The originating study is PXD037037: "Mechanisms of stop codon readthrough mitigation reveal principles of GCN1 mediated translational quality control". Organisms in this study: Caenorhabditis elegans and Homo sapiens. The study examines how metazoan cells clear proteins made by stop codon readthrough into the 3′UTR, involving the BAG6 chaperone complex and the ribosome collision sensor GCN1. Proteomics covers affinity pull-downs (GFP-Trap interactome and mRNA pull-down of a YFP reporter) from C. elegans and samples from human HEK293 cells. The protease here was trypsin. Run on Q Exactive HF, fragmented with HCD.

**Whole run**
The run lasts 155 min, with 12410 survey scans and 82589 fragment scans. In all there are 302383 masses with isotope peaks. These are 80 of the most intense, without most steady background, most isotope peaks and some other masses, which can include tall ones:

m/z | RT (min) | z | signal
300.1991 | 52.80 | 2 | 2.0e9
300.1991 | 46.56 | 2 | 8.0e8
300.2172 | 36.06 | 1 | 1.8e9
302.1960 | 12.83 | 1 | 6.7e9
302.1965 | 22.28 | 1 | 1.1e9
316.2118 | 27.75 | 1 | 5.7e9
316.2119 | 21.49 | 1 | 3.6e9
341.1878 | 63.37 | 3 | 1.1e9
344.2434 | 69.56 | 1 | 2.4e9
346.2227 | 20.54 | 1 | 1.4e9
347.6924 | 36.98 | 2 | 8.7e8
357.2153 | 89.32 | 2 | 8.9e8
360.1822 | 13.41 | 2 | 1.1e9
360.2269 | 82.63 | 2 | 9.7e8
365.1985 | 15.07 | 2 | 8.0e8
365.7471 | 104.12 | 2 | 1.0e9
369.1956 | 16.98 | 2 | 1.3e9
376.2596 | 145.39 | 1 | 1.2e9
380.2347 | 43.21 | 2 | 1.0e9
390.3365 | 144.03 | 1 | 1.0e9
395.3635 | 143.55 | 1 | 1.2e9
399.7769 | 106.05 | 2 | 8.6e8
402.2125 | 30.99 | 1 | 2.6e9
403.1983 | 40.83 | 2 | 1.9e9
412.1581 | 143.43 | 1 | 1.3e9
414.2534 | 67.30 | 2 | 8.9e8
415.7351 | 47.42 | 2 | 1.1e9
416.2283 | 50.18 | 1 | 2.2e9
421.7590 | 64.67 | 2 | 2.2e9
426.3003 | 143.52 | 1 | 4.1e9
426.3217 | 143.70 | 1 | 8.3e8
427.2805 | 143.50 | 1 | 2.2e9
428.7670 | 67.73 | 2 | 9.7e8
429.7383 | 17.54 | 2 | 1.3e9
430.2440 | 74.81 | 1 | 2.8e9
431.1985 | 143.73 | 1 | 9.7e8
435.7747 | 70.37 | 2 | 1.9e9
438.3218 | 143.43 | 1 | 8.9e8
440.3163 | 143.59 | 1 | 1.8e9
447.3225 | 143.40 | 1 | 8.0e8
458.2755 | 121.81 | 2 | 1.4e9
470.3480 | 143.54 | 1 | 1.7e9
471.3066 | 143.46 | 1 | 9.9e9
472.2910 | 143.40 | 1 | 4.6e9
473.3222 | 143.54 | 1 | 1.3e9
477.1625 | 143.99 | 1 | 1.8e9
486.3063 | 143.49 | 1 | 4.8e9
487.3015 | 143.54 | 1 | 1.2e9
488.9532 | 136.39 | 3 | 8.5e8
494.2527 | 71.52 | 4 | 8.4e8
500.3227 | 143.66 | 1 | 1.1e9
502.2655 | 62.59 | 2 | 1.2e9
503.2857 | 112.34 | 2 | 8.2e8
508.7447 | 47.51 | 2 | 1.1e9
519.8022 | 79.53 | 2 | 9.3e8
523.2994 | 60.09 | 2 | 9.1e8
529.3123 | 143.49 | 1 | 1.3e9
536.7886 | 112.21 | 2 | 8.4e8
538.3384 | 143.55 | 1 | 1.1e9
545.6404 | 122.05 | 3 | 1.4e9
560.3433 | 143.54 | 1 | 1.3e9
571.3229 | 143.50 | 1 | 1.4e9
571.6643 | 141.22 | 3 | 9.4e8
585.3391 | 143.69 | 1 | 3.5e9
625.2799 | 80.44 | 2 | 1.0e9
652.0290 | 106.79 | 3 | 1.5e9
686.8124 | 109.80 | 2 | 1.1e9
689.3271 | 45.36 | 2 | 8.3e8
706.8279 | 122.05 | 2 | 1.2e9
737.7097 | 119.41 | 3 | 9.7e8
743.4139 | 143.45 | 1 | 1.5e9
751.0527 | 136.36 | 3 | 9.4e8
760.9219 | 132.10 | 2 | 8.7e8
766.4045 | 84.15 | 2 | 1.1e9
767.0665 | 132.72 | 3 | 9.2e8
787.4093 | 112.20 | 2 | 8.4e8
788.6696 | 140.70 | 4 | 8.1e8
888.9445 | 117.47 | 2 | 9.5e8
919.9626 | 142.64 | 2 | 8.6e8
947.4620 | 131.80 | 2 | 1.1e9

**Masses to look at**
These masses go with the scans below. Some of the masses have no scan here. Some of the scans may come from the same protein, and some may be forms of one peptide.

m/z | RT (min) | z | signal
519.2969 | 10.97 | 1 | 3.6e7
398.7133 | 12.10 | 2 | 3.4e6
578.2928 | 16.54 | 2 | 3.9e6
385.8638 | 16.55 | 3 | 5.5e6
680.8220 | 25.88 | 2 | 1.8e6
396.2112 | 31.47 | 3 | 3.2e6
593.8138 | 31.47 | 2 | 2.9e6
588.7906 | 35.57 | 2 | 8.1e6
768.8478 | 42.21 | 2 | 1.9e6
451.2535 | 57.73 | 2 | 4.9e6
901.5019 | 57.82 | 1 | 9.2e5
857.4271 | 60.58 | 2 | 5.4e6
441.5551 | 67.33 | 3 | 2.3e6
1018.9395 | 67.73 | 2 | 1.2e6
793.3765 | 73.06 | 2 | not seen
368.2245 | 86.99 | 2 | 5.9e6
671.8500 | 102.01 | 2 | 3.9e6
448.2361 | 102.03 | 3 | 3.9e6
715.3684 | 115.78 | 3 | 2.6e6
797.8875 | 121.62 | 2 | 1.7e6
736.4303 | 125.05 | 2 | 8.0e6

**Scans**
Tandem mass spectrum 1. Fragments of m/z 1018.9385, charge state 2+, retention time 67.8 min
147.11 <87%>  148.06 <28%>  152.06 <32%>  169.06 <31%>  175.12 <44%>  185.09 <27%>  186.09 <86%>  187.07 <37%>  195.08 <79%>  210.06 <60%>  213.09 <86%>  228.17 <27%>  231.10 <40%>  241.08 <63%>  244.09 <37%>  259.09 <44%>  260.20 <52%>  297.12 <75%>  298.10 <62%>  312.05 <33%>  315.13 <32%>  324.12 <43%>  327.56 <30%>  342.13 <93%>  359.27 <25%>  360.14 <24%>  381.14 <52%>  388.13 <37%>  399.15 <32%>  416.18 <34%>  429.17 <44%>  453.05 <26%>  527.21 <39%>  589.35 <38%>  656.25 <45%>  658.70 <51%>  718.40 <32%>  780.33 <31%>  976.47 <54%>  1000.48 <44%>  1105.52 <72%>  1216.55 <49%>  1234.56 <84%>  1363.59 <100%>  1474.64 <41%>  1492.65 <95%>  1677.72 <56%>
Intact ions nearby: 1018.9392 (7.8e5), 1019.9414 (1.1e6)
Assignments: 147.11 is y1 +K; 260.20 is y2 +I; 359.27 is y3 +V; 589.35 is y5 +TE; 718.40 is y6 +E; 976.47 is y8 +EE; 1105.52 is y9 +E; 1234.56 is y10 +E; 1363.59 is y11 +E; 1492.65 is y12 +E; 1677.72 is y14 +GQ; 231.10 is b2 +ET; 360.14 is b3 +E; 1216.55 is y10-H2O; 1474.64 is y12-H2O; 213.09 is b2-H2O; 342.13 is b3-H2O; 399.15 is b4-H2O; 527.21 is b5-H2O; 656.25 is b6-H2O; 169.06 is int. EG-H2O; 186.09 is int. GQ; 187.07 is int. EG; 241.08 is int. EE-H2O; 259.09 is int. EE; 297.12 is int. EGQ-H2O; 315.13 is int. EGQ; 388.13 is int. EEE; 416.18 is int. TEGQ
What it could be:
* ETEGQEEEEEEETEVIK 99%
Protein: Protein let-418 (let-418, G5EBZ4)

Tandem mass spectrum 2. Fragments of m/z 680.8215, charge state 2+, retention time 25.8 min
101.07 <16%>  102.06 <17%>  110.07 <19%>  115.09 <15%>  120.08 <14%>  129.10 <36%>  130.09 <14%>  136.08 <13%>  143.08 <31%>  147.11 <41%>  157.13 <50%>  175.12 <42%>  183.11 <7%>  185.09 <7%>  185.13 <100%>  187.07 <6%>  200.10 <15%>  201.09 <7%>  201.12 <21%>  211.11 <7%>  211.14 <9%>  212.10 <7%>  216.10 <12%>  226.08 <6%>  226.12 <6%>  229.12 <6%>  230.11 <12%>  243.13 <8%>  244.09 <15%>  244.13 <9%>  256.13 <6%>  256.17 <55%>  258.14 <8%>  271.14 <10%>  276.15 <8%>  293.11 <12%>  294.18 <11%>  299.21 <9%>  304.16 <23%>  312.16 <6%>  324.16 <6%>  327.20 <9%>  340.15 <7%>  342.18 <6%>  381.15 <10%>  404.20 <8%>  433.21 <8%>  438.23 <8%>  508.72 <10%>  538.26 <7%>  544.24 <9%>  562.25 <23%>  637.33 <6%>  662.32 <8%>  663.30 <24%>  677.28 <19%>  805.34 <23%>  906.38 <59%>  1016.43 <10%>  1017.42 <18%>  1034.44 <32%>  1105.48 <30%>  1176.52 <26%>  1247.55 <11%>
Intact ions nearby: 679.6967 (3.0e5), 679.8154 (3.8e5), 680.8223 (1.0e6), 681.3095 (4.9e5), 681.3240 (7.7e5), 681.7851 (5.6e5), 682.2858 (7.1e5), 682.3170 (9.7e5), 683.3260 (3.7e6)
Assignments: 175.12 is y1 +R; 304.16 is y2 +E; 433.21 is y3 +E; 562.25 is y4 +E; 677.28 is y5 +D; 805.34 is y6 +Q; 906.38 is y7 +T; 1034.44 is y8 +Q; 1105.48 is y9 +A; 1176.52 is y10 +A; 1247.55 is y11 +A; 185.13 is b2 +LA; 256.17 is b3 +A; 327.20 is b4 +A; 544.24 is y4-H2O; 1016.43 is y8-H2O; 1017.42 is y8-NH3; 508.72 is y8-H2O++; 438.23 is b5-NH3; 157.13 is a2; 299.21 is a4; 115.09 is int. AA-CO; 143.08 is int. AA; 200.10 is int. AQ; 212.10 is int. QT-H2O; 216.10 is int. QD-CO; 230.11 is int. QT; 244.09 is int. QD; 271.14 is int. AAQ; 342.18 is int. AAAQ; 101.07 is imm Q; 102.06 is imm E
What it could be:
* LAAAQTQDEEER 99%
Protein: RNA polymerase-associated protein CTR9 (ctr-9, Q03560)

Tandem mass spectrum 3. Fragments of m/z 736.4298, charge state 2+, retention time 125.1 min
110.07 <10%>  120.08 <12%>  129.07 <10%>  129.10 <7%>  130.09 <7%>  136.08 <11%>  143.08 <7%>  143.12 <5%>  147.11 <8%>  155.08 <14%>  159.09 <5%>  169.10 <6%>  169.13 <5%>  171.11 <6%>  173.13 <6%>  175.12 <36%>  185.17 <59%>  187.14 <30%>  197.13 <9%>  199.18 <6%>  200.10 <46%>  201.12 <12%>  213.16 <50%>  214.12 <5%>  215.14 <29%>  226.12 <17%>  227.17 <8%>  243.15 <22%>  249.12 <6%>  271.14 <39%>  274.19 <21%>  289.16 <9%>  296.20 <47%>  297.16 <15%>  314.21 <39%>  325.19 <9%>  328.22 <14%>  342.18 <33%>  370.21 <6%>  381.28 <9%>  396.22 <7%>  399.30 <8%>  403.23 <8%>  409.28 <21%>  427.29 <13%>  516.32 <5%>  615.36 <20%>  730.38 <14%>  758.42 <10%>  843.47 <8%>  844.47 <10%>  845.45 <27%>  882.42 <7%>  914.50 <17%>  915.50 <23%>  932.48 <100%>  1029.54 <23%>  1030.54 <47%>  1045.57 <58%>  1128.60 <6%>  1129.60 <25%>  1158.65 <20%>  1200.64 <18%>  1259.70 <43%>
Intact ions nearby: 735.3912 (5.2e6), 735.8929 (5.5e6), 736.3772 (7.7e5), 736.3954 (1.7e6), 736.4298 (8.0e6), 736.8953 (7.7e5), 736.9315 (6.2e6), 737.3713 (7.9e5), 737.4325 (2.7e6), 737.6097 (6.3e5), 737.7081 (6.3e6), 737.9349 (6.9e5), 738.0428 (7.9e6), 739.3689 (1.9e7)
Assignments: 175.12 is y1 +R; 274.19 is y2 +V; 403.23 is y3 +E; 516.32 is y4 +L; 758.42 is y6 +NQ; 845.45 is y7 +S; 932.48 is y8 +S; 1045.57 is y9 +L; 1158.65 is y10 +L; 1259.70 is y11 +T; 213.16 is b2 +IV; 314.21 is b3 +T; 427.29 is b4 +L; 296.20 is b3-H2O; 409.28 is b4-H2O; 185.17 is a2; 399.30 is a4; 173.13 is int. VT-CO; 187.14 is int. TL-CO; 197.13 is int. TL-H2O; 199.18 is int. LL-CO; 201.12 is int. VT; 215.14 is int. TL; 227.17 is int. LL; 328.22 is int. TLL
What it could be:
* IVTLLSSNQLEVR 99%
Protein: Interferon-related developmental regulator N-terminal domain-containing protein (CELE_F58B3.6, Q20965)
Further peaks fit a co-eluting peptide: AGAAAVDAIDNLVNR/2 at m/z 735.39, with 129.07 is b2; 200.10 is b3; 271.14 is b4; 289.16 is y2; 342.18 is b5; 615.36 is y5; 730.38 is y6; 843.47 is y7; 1029.54 is y9; 1128.60 is y10

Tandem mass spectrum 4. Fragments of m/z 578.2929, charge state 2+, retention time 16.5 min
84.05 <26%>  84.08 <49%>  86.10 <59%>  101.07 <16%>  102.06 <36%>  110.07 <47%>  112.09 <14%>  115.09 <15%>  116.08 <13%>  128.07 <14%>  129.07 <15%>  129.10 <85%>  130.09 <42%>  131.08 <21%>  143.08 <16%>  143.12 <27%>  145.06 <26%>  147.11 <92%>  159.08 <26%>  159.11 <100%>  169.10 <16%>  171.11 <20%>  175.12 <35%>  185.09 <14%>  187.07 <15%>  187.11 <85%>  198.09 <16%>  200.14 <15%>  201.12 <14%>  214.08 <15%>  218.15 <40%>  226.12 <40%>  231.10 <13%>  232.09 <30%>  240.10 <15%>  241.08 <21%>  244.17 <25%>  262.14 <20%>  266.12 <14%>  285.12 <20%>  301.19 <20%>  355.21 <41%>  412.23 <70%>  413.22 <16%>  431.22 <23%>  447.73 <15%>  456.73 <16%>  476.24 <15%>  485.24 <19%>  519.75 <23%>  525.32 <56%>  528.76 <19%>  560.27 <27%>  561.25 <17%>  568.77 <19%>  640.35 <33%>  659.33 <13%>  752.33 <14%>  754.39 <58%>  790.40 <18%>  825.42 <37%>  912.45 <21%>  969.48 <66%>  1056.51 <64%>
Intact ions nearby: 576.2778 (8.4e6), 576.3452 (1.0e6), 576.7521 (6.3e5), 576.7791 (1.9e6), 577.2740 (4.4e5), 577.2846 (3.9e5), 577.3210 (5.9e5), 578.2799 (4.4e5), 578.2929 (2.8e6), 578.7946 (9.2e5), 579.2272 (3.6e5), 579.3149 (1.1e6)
Assignments: 147.11 is y1 +K; 218.15 is y2 +A; 355.21 is y3 +H; 412.23 is y4 +G; 525.32 is y5 +I; 640.35 is y6 +D; 754.39 is y7 +N; 825.42 is y8 +A; 413.22 is y8++; 912.45 is y9 +S; 456.73 is y9++; 969.48 is y10 +G; 485.24 is y10++; 1056.51 is y11 +S; 528.76 is y11++; 187.11 is b2 +VS; 129.10 is y1-H2O; 130.09 is y1-NH3; 200.14 is y2-H2O; 201.12 is y2-NH3; 447.73 is y9-H2O++; 476.24 is y10-H2O++; 519.75 is y11-H2O++; 169.10 is b2-H2O; 226.12 is b3-H2O; 159.11 is a2; 131.08 is int. SA-CO; 143.12 is int. IG-CO; 145.06 is int. SG; 159.08 is int. SA; 171.11 is int. IG; 214.08 is int. SGS-H2O; 232.09 is int. SGS; 266.12 is int. GHA; 84.08 is imm K-NH3; 86.10 is imm L/I; 110.07 is imm H
What it could be:
* VSGSANDIGHAK 99%
Protein: Interferon-related developmental regulator N-terminal domain-containing protein (CELE_F58B3.6, Q20965)

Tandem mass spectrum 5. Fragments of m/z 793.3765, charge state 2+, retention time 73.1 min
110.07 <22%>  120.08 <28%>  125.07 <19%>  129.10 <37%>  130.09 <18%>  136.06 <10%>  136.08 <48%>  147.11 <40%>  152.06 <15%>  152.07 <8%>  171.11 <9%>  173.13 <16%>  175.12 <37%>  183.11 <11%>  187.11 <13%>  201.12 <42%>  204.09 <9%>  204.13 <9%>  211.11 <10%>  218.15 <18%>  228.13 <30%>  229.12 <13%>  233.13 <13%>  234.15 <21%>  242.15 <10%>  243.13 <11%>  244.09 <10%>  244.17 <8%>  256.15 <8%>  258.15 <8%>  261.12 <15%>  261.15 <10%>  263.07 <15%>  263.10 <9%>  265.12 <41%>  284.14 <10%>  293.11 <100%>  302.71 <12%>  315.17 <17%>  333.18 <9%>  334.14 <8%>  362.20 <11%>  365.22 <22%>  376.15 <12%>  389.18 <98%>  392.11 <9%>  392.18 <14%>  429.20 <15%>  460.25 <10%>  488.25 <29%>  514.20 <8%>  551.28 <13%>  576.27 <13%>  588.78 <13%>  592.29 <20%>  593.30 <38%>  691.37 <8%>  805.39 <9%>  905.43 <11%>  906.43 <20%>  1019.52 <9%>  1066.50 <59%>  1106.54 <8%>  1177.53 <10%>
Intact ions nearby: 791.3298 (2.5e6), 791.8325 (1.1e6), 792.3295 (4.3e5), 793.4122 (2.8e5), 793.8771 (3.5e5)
Assignments: 147.11 is y1 +K; 204.13 is y2 +G; 261.15 is y3 +G; 362.20 is y4 +T; 592.29 is y6 +TE; 691.37 is y7 +V; 1066.50 is y10 +PDY; 293.11 is b2 +YE; 392.18 is b3 +V; 129.10 is y1-H2O; 130.09 is y1-NH3; 187.11 is y2-NH3; 1177.53 is y11-NH3; 588.78 is y11-H2O++; 265.12 is a2; 376.15 is int. PDY; 576.27 is int. PDYVT; 136.08 is imm Y
What it could be:
* YEVQPDYVTETGGK 99%
Protein: Protein let-418 (let-418, G5EBZ4)

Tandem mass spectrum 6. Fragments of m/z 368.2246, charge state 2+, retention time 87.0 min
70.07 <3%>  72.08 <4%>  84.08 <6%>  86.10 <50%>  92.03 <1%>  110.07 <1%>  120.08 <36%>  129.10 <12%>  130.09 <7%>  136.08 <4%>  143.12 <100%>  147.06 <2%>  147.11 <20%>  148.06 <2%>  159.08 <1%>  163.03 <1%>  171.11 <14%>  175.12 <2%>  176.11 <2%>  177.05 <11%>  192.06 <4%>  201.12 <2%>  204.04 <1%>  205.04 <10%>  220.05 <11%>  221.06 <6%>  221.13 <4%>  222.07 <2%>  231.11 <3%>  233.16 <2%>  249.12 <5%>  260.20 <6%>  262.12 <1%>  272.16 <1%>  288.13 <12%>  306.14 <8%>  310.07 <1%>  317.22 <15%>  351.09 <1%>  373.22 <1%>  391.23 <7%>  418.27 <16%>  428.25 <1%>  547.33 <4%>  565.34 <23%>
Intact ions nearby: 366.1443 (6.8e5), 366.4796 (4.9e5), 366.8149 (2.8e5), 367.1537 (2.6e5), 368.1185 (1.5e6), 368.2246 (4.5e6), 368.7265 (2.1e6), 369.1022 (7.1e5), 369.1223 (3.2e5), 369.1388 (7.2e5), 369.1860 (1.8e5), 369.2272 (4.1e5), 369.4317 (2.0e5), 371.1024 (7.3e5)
Assignments: nothing assigned
What it could be: no reliable match

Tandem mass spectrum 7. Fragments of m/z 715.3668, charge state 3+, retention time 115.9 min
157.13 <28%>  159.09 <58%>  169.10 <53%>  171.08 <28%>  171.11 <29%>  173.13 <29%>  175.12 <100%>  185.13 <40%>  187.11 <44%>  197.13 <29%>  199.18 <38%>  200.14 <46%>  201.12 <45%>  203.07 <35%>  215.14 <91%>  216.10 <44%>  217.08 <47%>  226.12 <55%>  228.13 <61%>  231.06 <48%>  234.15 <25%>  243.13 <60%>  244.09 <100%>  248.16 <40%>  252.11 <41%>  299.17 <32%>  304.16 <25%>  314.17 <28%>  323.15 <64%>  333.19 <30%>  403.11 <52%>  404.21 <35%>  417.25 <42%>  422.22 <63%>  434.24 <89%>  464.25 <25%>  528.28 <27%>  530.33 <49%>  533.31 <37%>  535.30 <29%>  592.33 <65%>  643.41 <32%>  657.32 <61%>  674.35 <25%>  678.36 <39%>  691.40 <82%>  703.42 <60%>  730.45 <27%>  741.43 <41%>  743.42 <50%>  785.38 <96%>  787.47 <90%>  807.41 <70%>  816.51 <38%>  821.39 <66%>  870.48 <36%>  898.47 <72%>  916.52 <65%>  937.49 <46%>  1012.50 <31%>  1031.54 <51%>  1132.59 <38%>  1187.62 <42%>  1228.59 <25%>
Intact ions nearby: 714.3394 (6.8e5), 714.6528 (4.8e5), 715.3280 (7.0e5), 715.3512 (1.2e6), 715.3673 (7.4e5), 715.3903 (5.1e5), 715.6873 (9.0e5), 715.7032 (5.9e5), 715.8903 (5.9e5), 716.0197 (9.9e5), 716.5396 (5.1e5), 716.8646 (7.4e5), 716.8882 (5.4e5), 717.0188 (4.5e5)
Assignments: 175.12 is y1 +R; 304.16 is y2 +E; 417.25 is y3 +L; 530.33 is y4 +L; 643.41 is y5 +L; 730.45 is y6 +S; 787.47 is y7 +G; 916.52 is y8 +E; 1031.54 is y9 +D; 1132.59 is y10 +T; 528.28 is b4; 657.32 is b5 +E; 785.38 is b6 +Q; 898.47 is b7 +L; 1012.50 is b8 +N; 1228.59 is b10 +TD
What it could be:
* ERLEEQLNTDEGSLLLER 99%
Protein: RNA polymerase-associated protein CTR9 (ctr-9, Q03560)
Further peaks fit a co-eluting peptide: NHAVIGVLSDDTDPM[Oxidation]VSVMK/3 at m/z 715.35, with 252.11 is b2; 323.15 is b3; 422.22 is b4; 464.25 is y4; 592.33 is b6; 691.40 is b7; 807.41 is y7

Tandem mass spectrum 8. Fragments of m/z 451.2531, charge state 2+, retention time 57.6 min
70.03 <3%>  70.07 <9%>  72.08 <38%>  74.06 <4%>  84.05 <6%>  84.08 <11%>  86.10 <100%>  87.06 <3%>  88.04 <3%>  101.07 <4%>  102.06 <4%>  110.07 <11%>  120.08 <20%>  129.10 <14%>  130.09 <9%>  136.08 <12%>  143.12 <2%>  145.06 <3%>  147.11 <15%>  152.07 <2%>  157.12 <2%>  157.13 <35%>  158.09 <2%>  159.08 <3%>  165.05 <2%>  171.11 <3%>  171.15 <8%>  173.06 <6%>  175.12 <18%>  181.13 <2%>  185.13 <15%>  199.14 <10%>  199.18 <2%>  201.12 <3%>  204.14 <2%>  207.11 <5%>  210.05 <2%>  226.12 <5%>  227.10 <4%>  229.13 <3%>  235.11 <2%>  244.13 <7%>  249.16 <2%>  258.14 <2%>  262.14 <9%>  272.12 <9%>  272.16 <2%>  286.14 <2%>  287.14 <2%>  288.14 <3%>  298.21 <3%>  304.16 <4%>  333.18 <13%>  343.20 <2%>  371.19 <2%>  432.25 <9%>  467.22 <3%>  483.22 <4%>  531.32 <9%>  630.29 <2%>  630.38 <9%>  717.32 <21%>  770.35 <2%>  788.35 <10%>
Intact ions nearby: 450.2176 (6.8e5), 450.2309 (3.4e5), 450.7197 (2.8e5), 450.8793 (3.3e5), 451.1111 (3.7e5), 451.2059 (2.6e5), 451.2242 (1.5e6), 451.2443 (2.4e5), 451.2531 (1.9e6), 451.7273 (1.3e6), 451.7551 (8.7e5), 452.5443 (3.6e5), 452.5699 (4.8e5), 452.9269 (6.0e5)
Assignments: 147.11 is y1 +K; 262.14 is y2 +D; 333.18 is y3 +A; 432.25 is y4 +V; 531.32 is y5 +V; 630.38 is y6 +V; 173.06 is b2 +N[Deamidated]G; 272.12 is b3 +V; 371.19 is b4 +V; 129.10 is y1-H2O; 130.09 is y1-NH3; 88.04 is a1; 145.06 is a2; 244.13 is a3; 343.20 is a4; 286.14 is int. VAD; 298.21 is int. VVV; 72.08 is imm V; 84.08 is imm K-NH3
What it could be:
* N[Deamidated]GVVVVADK 99%
Protein: Proteasome subunit alpha type-3 (pas-7, Q09583)

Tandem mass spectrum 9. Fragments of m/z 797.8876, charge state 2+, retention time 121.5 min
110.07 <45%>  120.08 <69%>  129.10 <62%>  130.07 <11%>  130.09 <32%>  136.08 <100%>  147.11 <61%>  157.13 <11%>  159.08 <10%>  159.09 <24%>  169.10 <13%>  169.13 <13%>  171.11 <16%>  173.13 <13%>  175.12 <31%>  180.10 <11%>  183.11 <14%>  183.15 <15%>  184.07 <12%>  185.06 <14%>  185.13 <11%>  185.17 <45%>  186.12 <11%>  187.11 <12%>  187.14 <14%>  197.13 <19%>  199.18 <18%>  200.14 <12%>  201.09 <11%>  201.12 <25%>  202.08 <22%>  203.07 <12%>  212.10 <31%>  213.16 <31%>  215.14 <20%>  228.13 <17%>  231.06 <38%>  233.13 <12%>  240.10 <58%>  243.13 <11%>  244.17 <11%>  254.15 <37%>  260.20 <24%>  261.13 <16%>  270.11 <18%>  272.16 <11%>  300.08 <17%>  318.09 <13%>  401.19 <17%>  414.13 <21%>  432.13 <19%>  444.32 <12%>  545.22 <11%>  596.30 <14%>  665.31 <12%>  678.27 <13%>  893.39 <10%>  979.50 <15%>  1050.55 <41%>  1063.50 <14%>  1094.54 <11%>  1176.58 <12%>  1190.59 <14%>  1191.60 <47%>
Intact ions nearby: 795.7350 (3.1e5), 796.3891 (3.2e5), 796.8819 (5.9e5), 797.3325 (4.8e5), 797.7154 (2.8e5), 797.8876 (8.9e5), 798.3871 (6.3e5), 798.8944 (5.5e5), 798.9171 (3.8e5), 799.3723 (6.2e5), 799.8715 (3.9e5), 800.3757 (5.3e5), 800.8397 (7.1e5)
Assignments: 147.11 is y1 +K; 260.20 is y2 +I; 444.32 is y4 +AI; 979.50 is y8; 1050.55 is y9 +A; 231.06 is b2 +DD; 318.09 is b3 +S; 432.13 is b4 +N; 545.22 is b5 +I; 129.10 is y1-H2O; 130.09 is y1-NH3; 300.08 is b3-H2O; 414.13 is b4-H2O; 203.07 is a2; 136.08 is imm Y
What it could be:
* DDSNIANYEEAIIK 99%
Protein: Protein let-418 (let-418, G5EBZ4)

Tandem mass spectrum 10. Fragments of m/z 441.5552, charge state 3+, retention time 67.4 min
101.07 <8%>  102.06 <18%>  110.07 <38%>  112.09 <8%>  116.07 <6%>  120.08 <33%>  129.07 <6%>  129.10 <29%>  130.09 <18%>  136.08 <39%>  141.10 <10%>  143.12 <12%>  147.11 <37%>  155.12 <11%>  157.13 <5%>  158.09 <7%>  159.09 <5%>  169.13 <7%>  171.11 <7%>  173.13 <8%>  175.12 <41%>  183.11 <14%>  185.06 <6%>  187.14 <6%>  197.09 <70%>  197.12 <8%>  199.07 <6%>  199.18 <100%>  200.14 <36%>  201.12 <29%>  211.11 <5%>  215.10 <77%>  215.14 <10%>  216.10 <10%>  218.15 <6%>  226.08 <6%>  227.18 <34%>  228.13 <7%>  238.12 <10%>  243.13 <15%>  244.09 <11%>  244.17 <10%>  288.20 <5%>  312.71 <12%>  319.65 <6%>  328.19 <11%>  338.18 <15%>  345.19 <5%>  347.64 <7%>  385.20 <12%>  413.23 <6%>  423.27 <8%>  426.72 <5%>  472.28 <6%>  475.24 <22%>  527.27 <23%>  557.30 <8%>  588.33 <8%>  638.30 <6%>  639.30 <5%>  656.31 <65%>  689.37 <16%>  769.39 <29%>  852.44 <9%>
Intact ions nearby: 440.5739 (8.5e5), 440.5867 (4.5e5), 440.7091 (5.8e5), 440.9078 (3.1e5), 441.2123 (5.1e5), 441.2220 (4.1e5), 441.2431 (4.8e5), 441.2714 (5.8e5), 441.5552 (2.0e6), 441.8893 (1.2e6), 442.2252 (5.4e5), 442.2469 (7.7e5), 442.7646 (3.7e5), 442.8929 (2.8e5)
Assignments: 175.12 is y1 +R; 338.18 is y2 +Y; 475.24 is y3 +H; 238.12 is y3++; 588.33 is y4 +I; 689.37 is y5 +T; 345.19 is y5++; 852.44 is y6 +Y; 426.72 is y6++; 228.13 is b2 +NL; 158.09 is y1-NH3; 211.11 is b2-NH3; 200.14 is a2; 102.06 is imm E; 110.07 is imm H; 112.09 is imm R-NH3; 136.08 is imm Y
What it could be:
* NLNEYTIHYR 99%
Protein: Protein let-418 (let-418, G5EBZ4)

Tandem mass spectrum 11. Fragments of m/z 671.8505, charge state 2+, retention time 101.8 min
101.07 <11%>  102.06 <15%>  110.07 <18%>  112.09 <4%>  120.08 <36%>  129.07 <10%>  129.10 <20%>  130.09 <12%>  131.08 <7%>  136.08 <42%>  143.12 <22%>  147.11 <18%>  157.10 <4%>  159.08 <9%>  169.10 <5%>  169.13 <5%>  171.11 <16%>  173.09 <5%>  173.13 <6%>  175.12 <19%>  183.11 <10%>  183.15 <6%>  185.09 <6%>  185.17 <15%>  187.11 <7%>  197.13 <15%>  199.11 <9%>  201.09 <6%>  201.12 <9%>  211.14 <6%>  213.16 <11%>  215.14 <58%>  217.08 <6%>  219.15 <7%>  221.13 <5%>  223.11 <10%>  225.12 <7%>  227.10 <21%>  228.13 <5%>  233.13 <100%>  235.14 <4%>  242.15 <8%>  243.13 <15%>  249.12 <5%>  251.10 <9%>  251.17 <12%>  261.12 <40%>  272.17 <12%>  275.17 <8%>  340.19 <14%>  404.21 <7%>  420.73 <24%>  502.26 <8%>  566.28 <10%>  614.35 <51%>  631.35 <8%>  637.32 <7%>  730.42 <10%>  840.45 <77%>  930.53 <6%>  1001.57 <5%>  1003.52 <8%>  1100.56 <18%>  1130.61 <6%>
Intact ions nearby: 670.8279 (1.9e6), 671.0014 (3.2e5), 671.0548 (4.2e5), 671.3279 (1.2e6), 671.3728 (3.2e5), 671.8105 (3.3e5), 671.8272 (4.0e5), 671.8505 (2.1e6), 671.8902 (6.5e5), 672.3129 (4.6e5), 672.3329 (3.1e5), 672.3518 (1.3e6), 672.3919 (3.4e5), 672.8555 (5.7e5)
Assignments: 147.11 is y1 +K; 275.17 is y3 +AG; 404.21 is y4 +E; 614.35 is y6 +PL; 840.45 is y8 +PE; 420.73 is y8++; 1003.52 is y9 +Y; 502.26 is y9++; 1100.56 is y10 +P; 243.13 is b2 +EI; 340.19 is b3 +P; 129.10 is y1-H2O; 130.09 is y1-NH3; 187.11 is y2-NH3; 225.12 is b2-H2O; 102.06 is a1; 215.14 is a2; 566.28 is int. PEPLE; 637.32 is int. PEPLEA; 136.08 is imm Y
What it could be:
* EIPYPEPLEAGK 99%
Protein: Protein let-418 (let-418, G5EBZ4)

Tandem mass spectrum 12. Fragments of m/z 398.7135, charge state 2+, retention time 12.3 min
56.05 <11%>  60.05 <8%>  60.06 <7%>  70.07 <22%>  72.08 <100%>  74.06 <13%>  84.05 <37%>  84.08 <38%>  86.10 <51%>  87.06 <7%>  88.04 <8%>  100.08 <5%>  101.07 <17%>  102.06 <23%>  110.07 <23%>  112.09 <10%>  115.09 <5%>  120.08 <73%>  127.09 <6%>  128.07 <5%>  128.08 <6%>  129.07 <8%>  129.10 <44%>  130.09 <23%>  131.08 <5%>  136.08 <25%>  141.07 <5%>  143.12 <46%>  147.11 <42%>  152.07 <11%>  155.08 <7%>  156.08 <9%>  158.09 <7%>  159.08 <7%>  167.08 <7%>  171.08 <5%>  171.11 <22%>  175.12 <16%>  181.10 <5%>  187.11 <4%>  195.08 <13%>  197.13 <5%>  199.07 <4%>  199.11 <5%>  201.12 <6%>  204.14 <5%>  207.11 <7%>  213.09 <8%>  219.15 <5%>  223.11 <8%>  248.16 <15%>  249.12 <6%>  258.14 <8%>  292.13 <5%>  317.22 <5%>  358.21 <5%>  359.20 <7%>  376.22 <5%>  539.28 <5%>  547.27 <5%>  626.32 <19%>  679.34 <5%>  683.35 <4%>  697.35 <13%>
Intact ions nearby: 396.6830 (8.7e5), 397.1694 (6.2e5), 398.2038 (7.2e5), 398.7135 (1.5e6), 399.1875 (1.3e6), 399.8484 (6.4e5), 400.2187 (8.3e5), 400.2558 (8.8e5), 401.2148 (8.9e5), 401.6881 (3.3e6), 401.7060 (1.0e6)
Assignments: 147.11 is y1 +K; 248.16 is y2 +T; 376.22 is y3 +Q; 539.28 is y4 +Y; 626.32 is y5 +S; 697.35 is y6 +A; 171.11 is b2 +VA; 258.14 is b3 +S; 129.10 is y1-H2O; 130.09 is y1-NH3; 358.21 is y3-H2O; 359.20 is y3-NH3; 679.34 is y6-H2O; 143.12 is a2; 60.05 is imm S; 72.08 is imm V; 74.06 is imm T; 84.05 is imm Q-NH3; 84.08 is imm K-NH3; 101.07 is imm Q; 136.08 is imm Y
What it could be:
* VASYQTK 99%
Protein: Protein let-418 (let-418, G5EBZ4)

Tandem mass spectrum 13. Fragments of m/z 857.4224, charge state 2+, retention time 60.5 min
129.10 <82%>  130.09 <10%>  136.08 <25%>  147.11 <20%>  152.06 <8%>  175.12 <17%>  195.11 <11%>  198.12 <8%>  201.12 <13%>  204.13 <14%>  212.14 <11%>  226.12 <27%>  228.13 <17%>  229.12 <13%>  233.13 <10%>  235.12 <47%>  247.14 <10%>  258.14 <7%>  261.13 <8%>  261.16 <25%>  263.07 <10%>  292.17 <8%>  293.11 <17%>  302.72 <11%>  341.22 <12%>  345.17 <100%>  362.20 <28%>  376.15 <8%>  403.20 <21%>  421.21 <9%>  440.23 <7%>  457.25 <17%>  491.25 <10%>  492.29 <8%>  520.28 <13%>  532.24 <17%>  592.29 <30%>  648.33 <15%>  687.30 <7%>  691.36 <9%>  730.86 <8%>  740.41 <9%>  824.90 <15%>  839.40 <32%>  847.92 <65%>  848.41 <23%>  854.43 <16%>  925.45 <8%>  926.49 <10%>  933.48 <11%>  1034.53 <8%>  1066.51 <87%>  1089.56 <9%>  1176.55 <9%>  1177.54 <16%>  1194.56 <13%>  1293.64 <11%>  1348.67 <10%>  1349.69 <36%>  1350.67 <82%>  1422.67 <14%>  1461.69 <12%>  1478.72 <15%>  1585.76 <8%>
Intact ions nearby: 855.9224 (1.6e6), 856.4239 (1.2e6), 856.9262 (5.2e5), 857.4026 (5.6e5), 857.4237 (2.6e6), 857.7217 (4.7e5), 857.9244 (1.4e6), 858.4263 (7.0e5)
Against scan 5, the neutral mass is about 128.09 Da heavier. Shared peaks include that scan's y1, y2, y3, y4, y6, y7 and y10. Shifted by that mass: that scan's b2 to 421.21 (b3 here), b3 to 520.28 (b4 here).
Assignments: 147.11 is y1 +K; 204.13 is y2 +G; 261.16 is y3 +G; 362.20 is y4 +T; 491.25 is y5 +E; 592.29 is y6 +T; 691.36 is y7 +V; 854.43 is y8 +Y; 1066.51 is y10 +PD; 1194.56 is y11 +Q; 1293.64 is y12 +V; 1422.67 is y13 +E; 1585.76 is y14 +Y; 292.17 is b2 +KY; 421.21 is b3 +E; 520.28 is b4 +V; 648.33 is b5 +Q; 129.10 is y1-H2O; 130.09 is y1-NH3; 1176.55 is y11-H2O; 1177.54 is y11-NH3; 403.20 is b3-H2O; 848.41 is prec-H2O++; 376.15 is int. PDY; 136.08 is imm Y
What it could be:
* KYEVQPDYVTETGGK 99%
Protein: Protein let-418 (let-418, G5EBZ4)

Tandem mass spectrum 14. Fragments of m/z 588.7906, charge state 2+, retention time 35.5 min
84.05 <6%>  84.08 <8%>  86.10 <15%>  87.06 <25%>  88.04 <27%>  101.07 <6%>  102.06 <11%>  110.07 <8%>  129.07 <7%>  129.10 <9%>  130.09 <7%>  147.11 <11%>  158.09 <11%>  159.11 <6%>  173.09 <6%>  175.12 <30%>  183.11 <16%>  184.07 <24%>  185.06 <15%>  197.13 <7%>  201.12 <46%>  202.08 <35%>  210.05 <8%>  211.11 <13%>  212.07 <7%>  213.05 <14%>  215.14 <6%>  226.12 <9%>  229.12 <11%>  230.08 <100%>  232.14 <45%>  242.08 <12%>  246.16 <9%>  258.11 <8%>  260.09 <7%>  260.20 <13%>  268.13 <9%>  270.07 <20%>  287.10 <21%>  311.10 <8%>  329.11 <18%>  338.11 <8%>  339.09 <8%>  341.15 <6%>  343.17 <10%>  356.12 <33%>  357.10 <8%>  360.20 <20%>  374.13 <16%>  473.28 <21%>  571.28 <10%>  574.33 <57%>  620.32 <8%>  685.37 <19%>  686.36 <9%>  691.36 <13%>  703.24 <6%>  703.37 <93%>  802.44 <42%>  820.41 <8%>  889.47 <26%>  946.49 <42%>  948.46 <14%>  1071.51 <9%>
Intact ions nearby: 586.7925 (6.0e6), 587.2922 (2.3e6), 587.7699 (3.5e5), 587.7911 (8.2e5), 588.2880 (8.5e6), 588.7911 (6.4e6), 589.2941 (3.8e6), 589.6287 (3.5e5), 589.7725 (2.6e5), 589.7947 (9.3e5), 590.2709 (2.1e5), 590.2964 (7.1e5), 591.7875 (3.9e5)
Assignments: 147.11 is y1 +K; 260.20 is y2 +I; 620.32 is y6; 691.36 is y7 +A; 820.41 is y8 +E; 948.46 is y10 +GA; 229.12 is b2 +EV; 129.10 is y1-H2O; 130.09 is y1-NH3; 211.11 is b2-H2O; 268.13 is b3-H2O; 102.06 is a1; 201.12 is a2; 84.05 is imm E-H2O; 84.08 is imm K-NH3; 86.10 is imm L/I; 88.04 is imm D
What it could be:
* EVGAEATGSDIK 95%
Protein: Protein let-418 (let-418, G5EBZ4)
Further peaks fit a co-eluting peptide: NDGSVETINAR/2 at m/z 588.29, with 175.12 is y1; 230.08 is b2; 246.16 is y2; 287.10 is b3; 360.20 is y3; 374.13 is b4; 473.28 is y4; 574.33 is y5; 703.37 is y6; 802.44 is y7; 889.47 is y8; 946.49 is y9

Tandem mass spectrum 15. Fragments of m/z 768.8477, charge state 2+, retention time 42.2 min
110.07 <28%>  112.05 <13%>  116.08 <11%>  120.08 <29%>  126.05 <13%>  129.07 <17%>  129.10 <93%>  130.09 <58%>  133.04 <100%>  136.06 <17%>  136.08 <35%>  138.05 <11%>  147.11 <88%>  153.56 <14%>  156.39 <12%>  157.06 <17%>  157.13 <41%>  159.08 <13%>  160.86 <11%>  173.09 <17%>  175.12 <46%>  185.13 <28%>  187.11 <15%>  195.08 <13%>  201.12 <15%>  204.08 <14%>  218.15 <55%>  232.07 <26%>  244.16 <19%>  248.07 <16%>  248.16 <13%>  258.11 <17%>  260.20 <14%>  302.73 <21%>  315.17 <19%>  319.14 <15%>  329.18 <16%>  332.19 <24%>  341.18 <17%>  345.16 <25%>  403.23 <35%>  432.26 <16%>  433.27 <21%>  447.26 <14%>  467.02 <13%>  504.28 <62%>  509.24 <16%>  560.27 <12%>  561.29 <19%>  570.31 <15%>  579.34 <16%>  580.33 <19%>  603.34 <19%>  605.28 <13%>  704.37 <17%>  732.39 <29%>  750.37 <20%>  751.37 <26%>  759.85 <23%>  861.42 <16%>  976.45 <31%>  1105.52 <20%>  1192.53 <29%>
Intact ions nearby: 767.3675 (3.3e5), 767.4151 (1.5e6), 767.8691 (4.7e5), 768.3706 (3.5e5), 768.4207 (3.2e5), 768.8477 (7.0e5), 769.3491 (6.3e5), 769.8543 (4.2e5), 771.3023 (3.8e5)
Assignments: 147.11 is y1 +K; 218.15 is y2 +A; 332.19 is y3 +N; 403.23 is y4 +A; 504.28 is y5 +T; 603.34 is y6 +V; 732.39 is y7 +E; 861.42 is y8 +E; 976.45 is y9 +D; 1105.52 is y10 +E; 1192.53 is y11 +S; 185.13 is b2 +IA; 345.16 is b3 +C[Carbamidomethyl]; 129.10 is y1-H2O; 130.09 is y1-NH3; 201.12 is y2-NH3; 315.17 is y3-NH3; 157.13 is a2; 759.85 is prec-H2O++; 133.04 is imm C(cam)
What it could be:
* IAC[Carbamidomethyl]SEDEEVTANAK 99%
Protein: Interferon-related developmental regulator N-terminal domain-containing protein (CELE_F58B3.6, Q20965)

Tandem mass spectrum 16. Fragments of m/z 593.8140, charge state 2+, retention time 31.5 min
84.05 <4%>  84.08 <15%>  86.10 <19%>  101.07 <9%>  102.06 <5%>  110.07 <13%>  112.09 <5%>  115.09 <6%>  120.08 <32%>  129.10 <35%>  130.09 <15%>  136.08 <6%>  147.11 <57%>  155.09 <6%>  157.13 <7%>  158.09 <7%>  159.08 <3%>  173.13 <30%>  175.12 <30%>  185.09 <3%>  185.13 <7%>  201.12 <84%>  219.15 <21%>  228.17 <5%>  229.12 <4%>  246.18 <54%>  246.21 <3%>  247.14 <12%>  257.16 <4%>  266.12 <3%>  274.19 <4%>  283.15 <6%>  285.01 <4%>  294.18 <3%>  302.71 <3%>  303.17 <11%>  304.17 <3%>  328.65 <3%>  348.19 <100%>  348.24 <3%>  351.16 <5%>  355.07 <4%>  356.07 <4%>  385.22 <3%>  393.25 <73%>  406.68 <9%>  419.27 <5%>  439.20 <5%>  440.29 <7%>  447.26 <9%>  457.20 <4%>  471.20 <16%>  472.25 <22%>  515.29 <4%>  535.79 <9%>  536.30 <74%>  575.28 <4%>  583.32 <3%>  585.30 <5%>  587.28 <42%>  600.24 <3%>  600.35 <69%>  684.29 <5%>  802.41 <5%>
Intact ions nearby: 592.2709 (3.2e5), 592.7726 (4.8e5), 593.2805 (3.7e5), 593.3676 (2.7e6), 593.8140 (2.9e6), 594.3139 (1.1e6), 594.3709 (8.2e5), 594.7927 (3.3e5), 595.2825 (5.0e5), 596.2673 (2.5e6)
Assignments: 175.12 is y1 +R; 274.19 is y2 +V; 600.35 is y5 +PQT; 802.41 is y7 +SD; 536.30 is y9++ +LR; 229.12 is b2 +DL; 385.22 is b3 +R; 472.25 is b4 +S; 587.28 is b5 +D; 158.09 is y1-NH3; 257.16 is y2-NH3; 583.32 is y5-NH3; 201.12 is a2; 585.30 is prec-NH3++; 84.05 is imm Q-NH3; 86.10 is imm L/I; 101.07 is imm Q; 112.09 is imm R-NH3
What it could be:
* DLRSDPQTVR 99%
Protein: Ras-like GTP-binding protein rhoA (rho-1, Q22038)

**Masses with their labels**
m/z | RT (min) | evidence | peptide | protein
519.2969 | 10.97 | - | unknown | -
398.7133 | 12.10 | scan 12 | VASYQTK | let-418
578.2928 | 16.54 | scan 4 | VSGSANDIGHAK | Interferon-related developmental regulator N-terminal domain-containing protein (Q20965)
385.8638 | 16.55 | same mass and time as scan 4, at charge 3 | VSGSANDIGHAK | Interferon-related developmental regulator N-terminal domain-containing protein (Q20965)
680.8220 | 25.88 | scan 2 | LAAAQTQDEEER | ctr-9
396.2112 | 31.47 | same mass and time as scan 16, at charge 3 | DLRSDPQTVR | rho-1
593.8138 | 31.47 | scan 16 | DLRSDPQTVR | rho-1
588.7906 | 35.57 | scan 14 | EVGAEATGSDIK | let-418
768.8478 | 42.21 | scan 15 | IAC[Carbamidomethyl]SEDEEVTANAK | Interferon-related developmental regulator N-terminal domain-containing protein (Q20965)
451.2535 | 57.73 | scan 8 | N[Deamidated]GVVVVADK | pas-7
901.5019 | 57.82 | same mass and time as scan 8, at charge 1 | N[Deamidated]GVVVVADK | pas-7
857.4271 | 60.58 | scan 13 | KYEVQPDYVTETGGK | let-418
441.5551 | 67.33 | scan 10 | NLNEYTIHYR | let-418
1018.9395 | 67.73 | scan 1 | ETEGQEEEEEEETEVIK | let-418
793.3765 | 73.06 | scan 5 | YEVQPDYVTETGGK | let-418
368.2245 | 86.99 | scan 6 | unknown | -
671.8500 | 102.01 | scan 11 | EIPYPEPLEAGK | let-418
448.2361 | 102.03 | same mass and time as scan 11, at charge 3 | EIPYPEPLEAGK | let-418
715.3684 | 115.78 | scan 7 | ERLEEQLNTDEGSLLLER | ctr-9
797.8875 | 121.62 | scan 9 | DDSNIANYEEAIIK | let-418
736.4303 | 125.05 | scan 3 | IVTLLSSNQLEVR | Interferon-related developmental regulator N-terminal domain-containing protein (Q20965)

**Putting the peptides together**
- Scans 1, 5, 9, 10, 11, 12, 13 and 14: 8 peptides of Protein let-418 (let-418, G5EBZ4). These scans cover residues 381-392, 524-537, 587-601, 764-773, 1167-1190 and 1570-1581 of its 1829 residues.
- Scans 2 and 7: 2 peptides of RNA polymerase-associated protein CTR9 (ctr-9, Q03560). These scans cover residues 499-516 and 865-876 of its 1150 residues.
- Scans 3, 4 and 15: 3 peptides of Interferon-related developmental regulator N-terminal domain-containing protein (CELE_F58B3.6, Q20965). These scans cover residues 171-184, 195-206 and 237-249 of its 410 residues.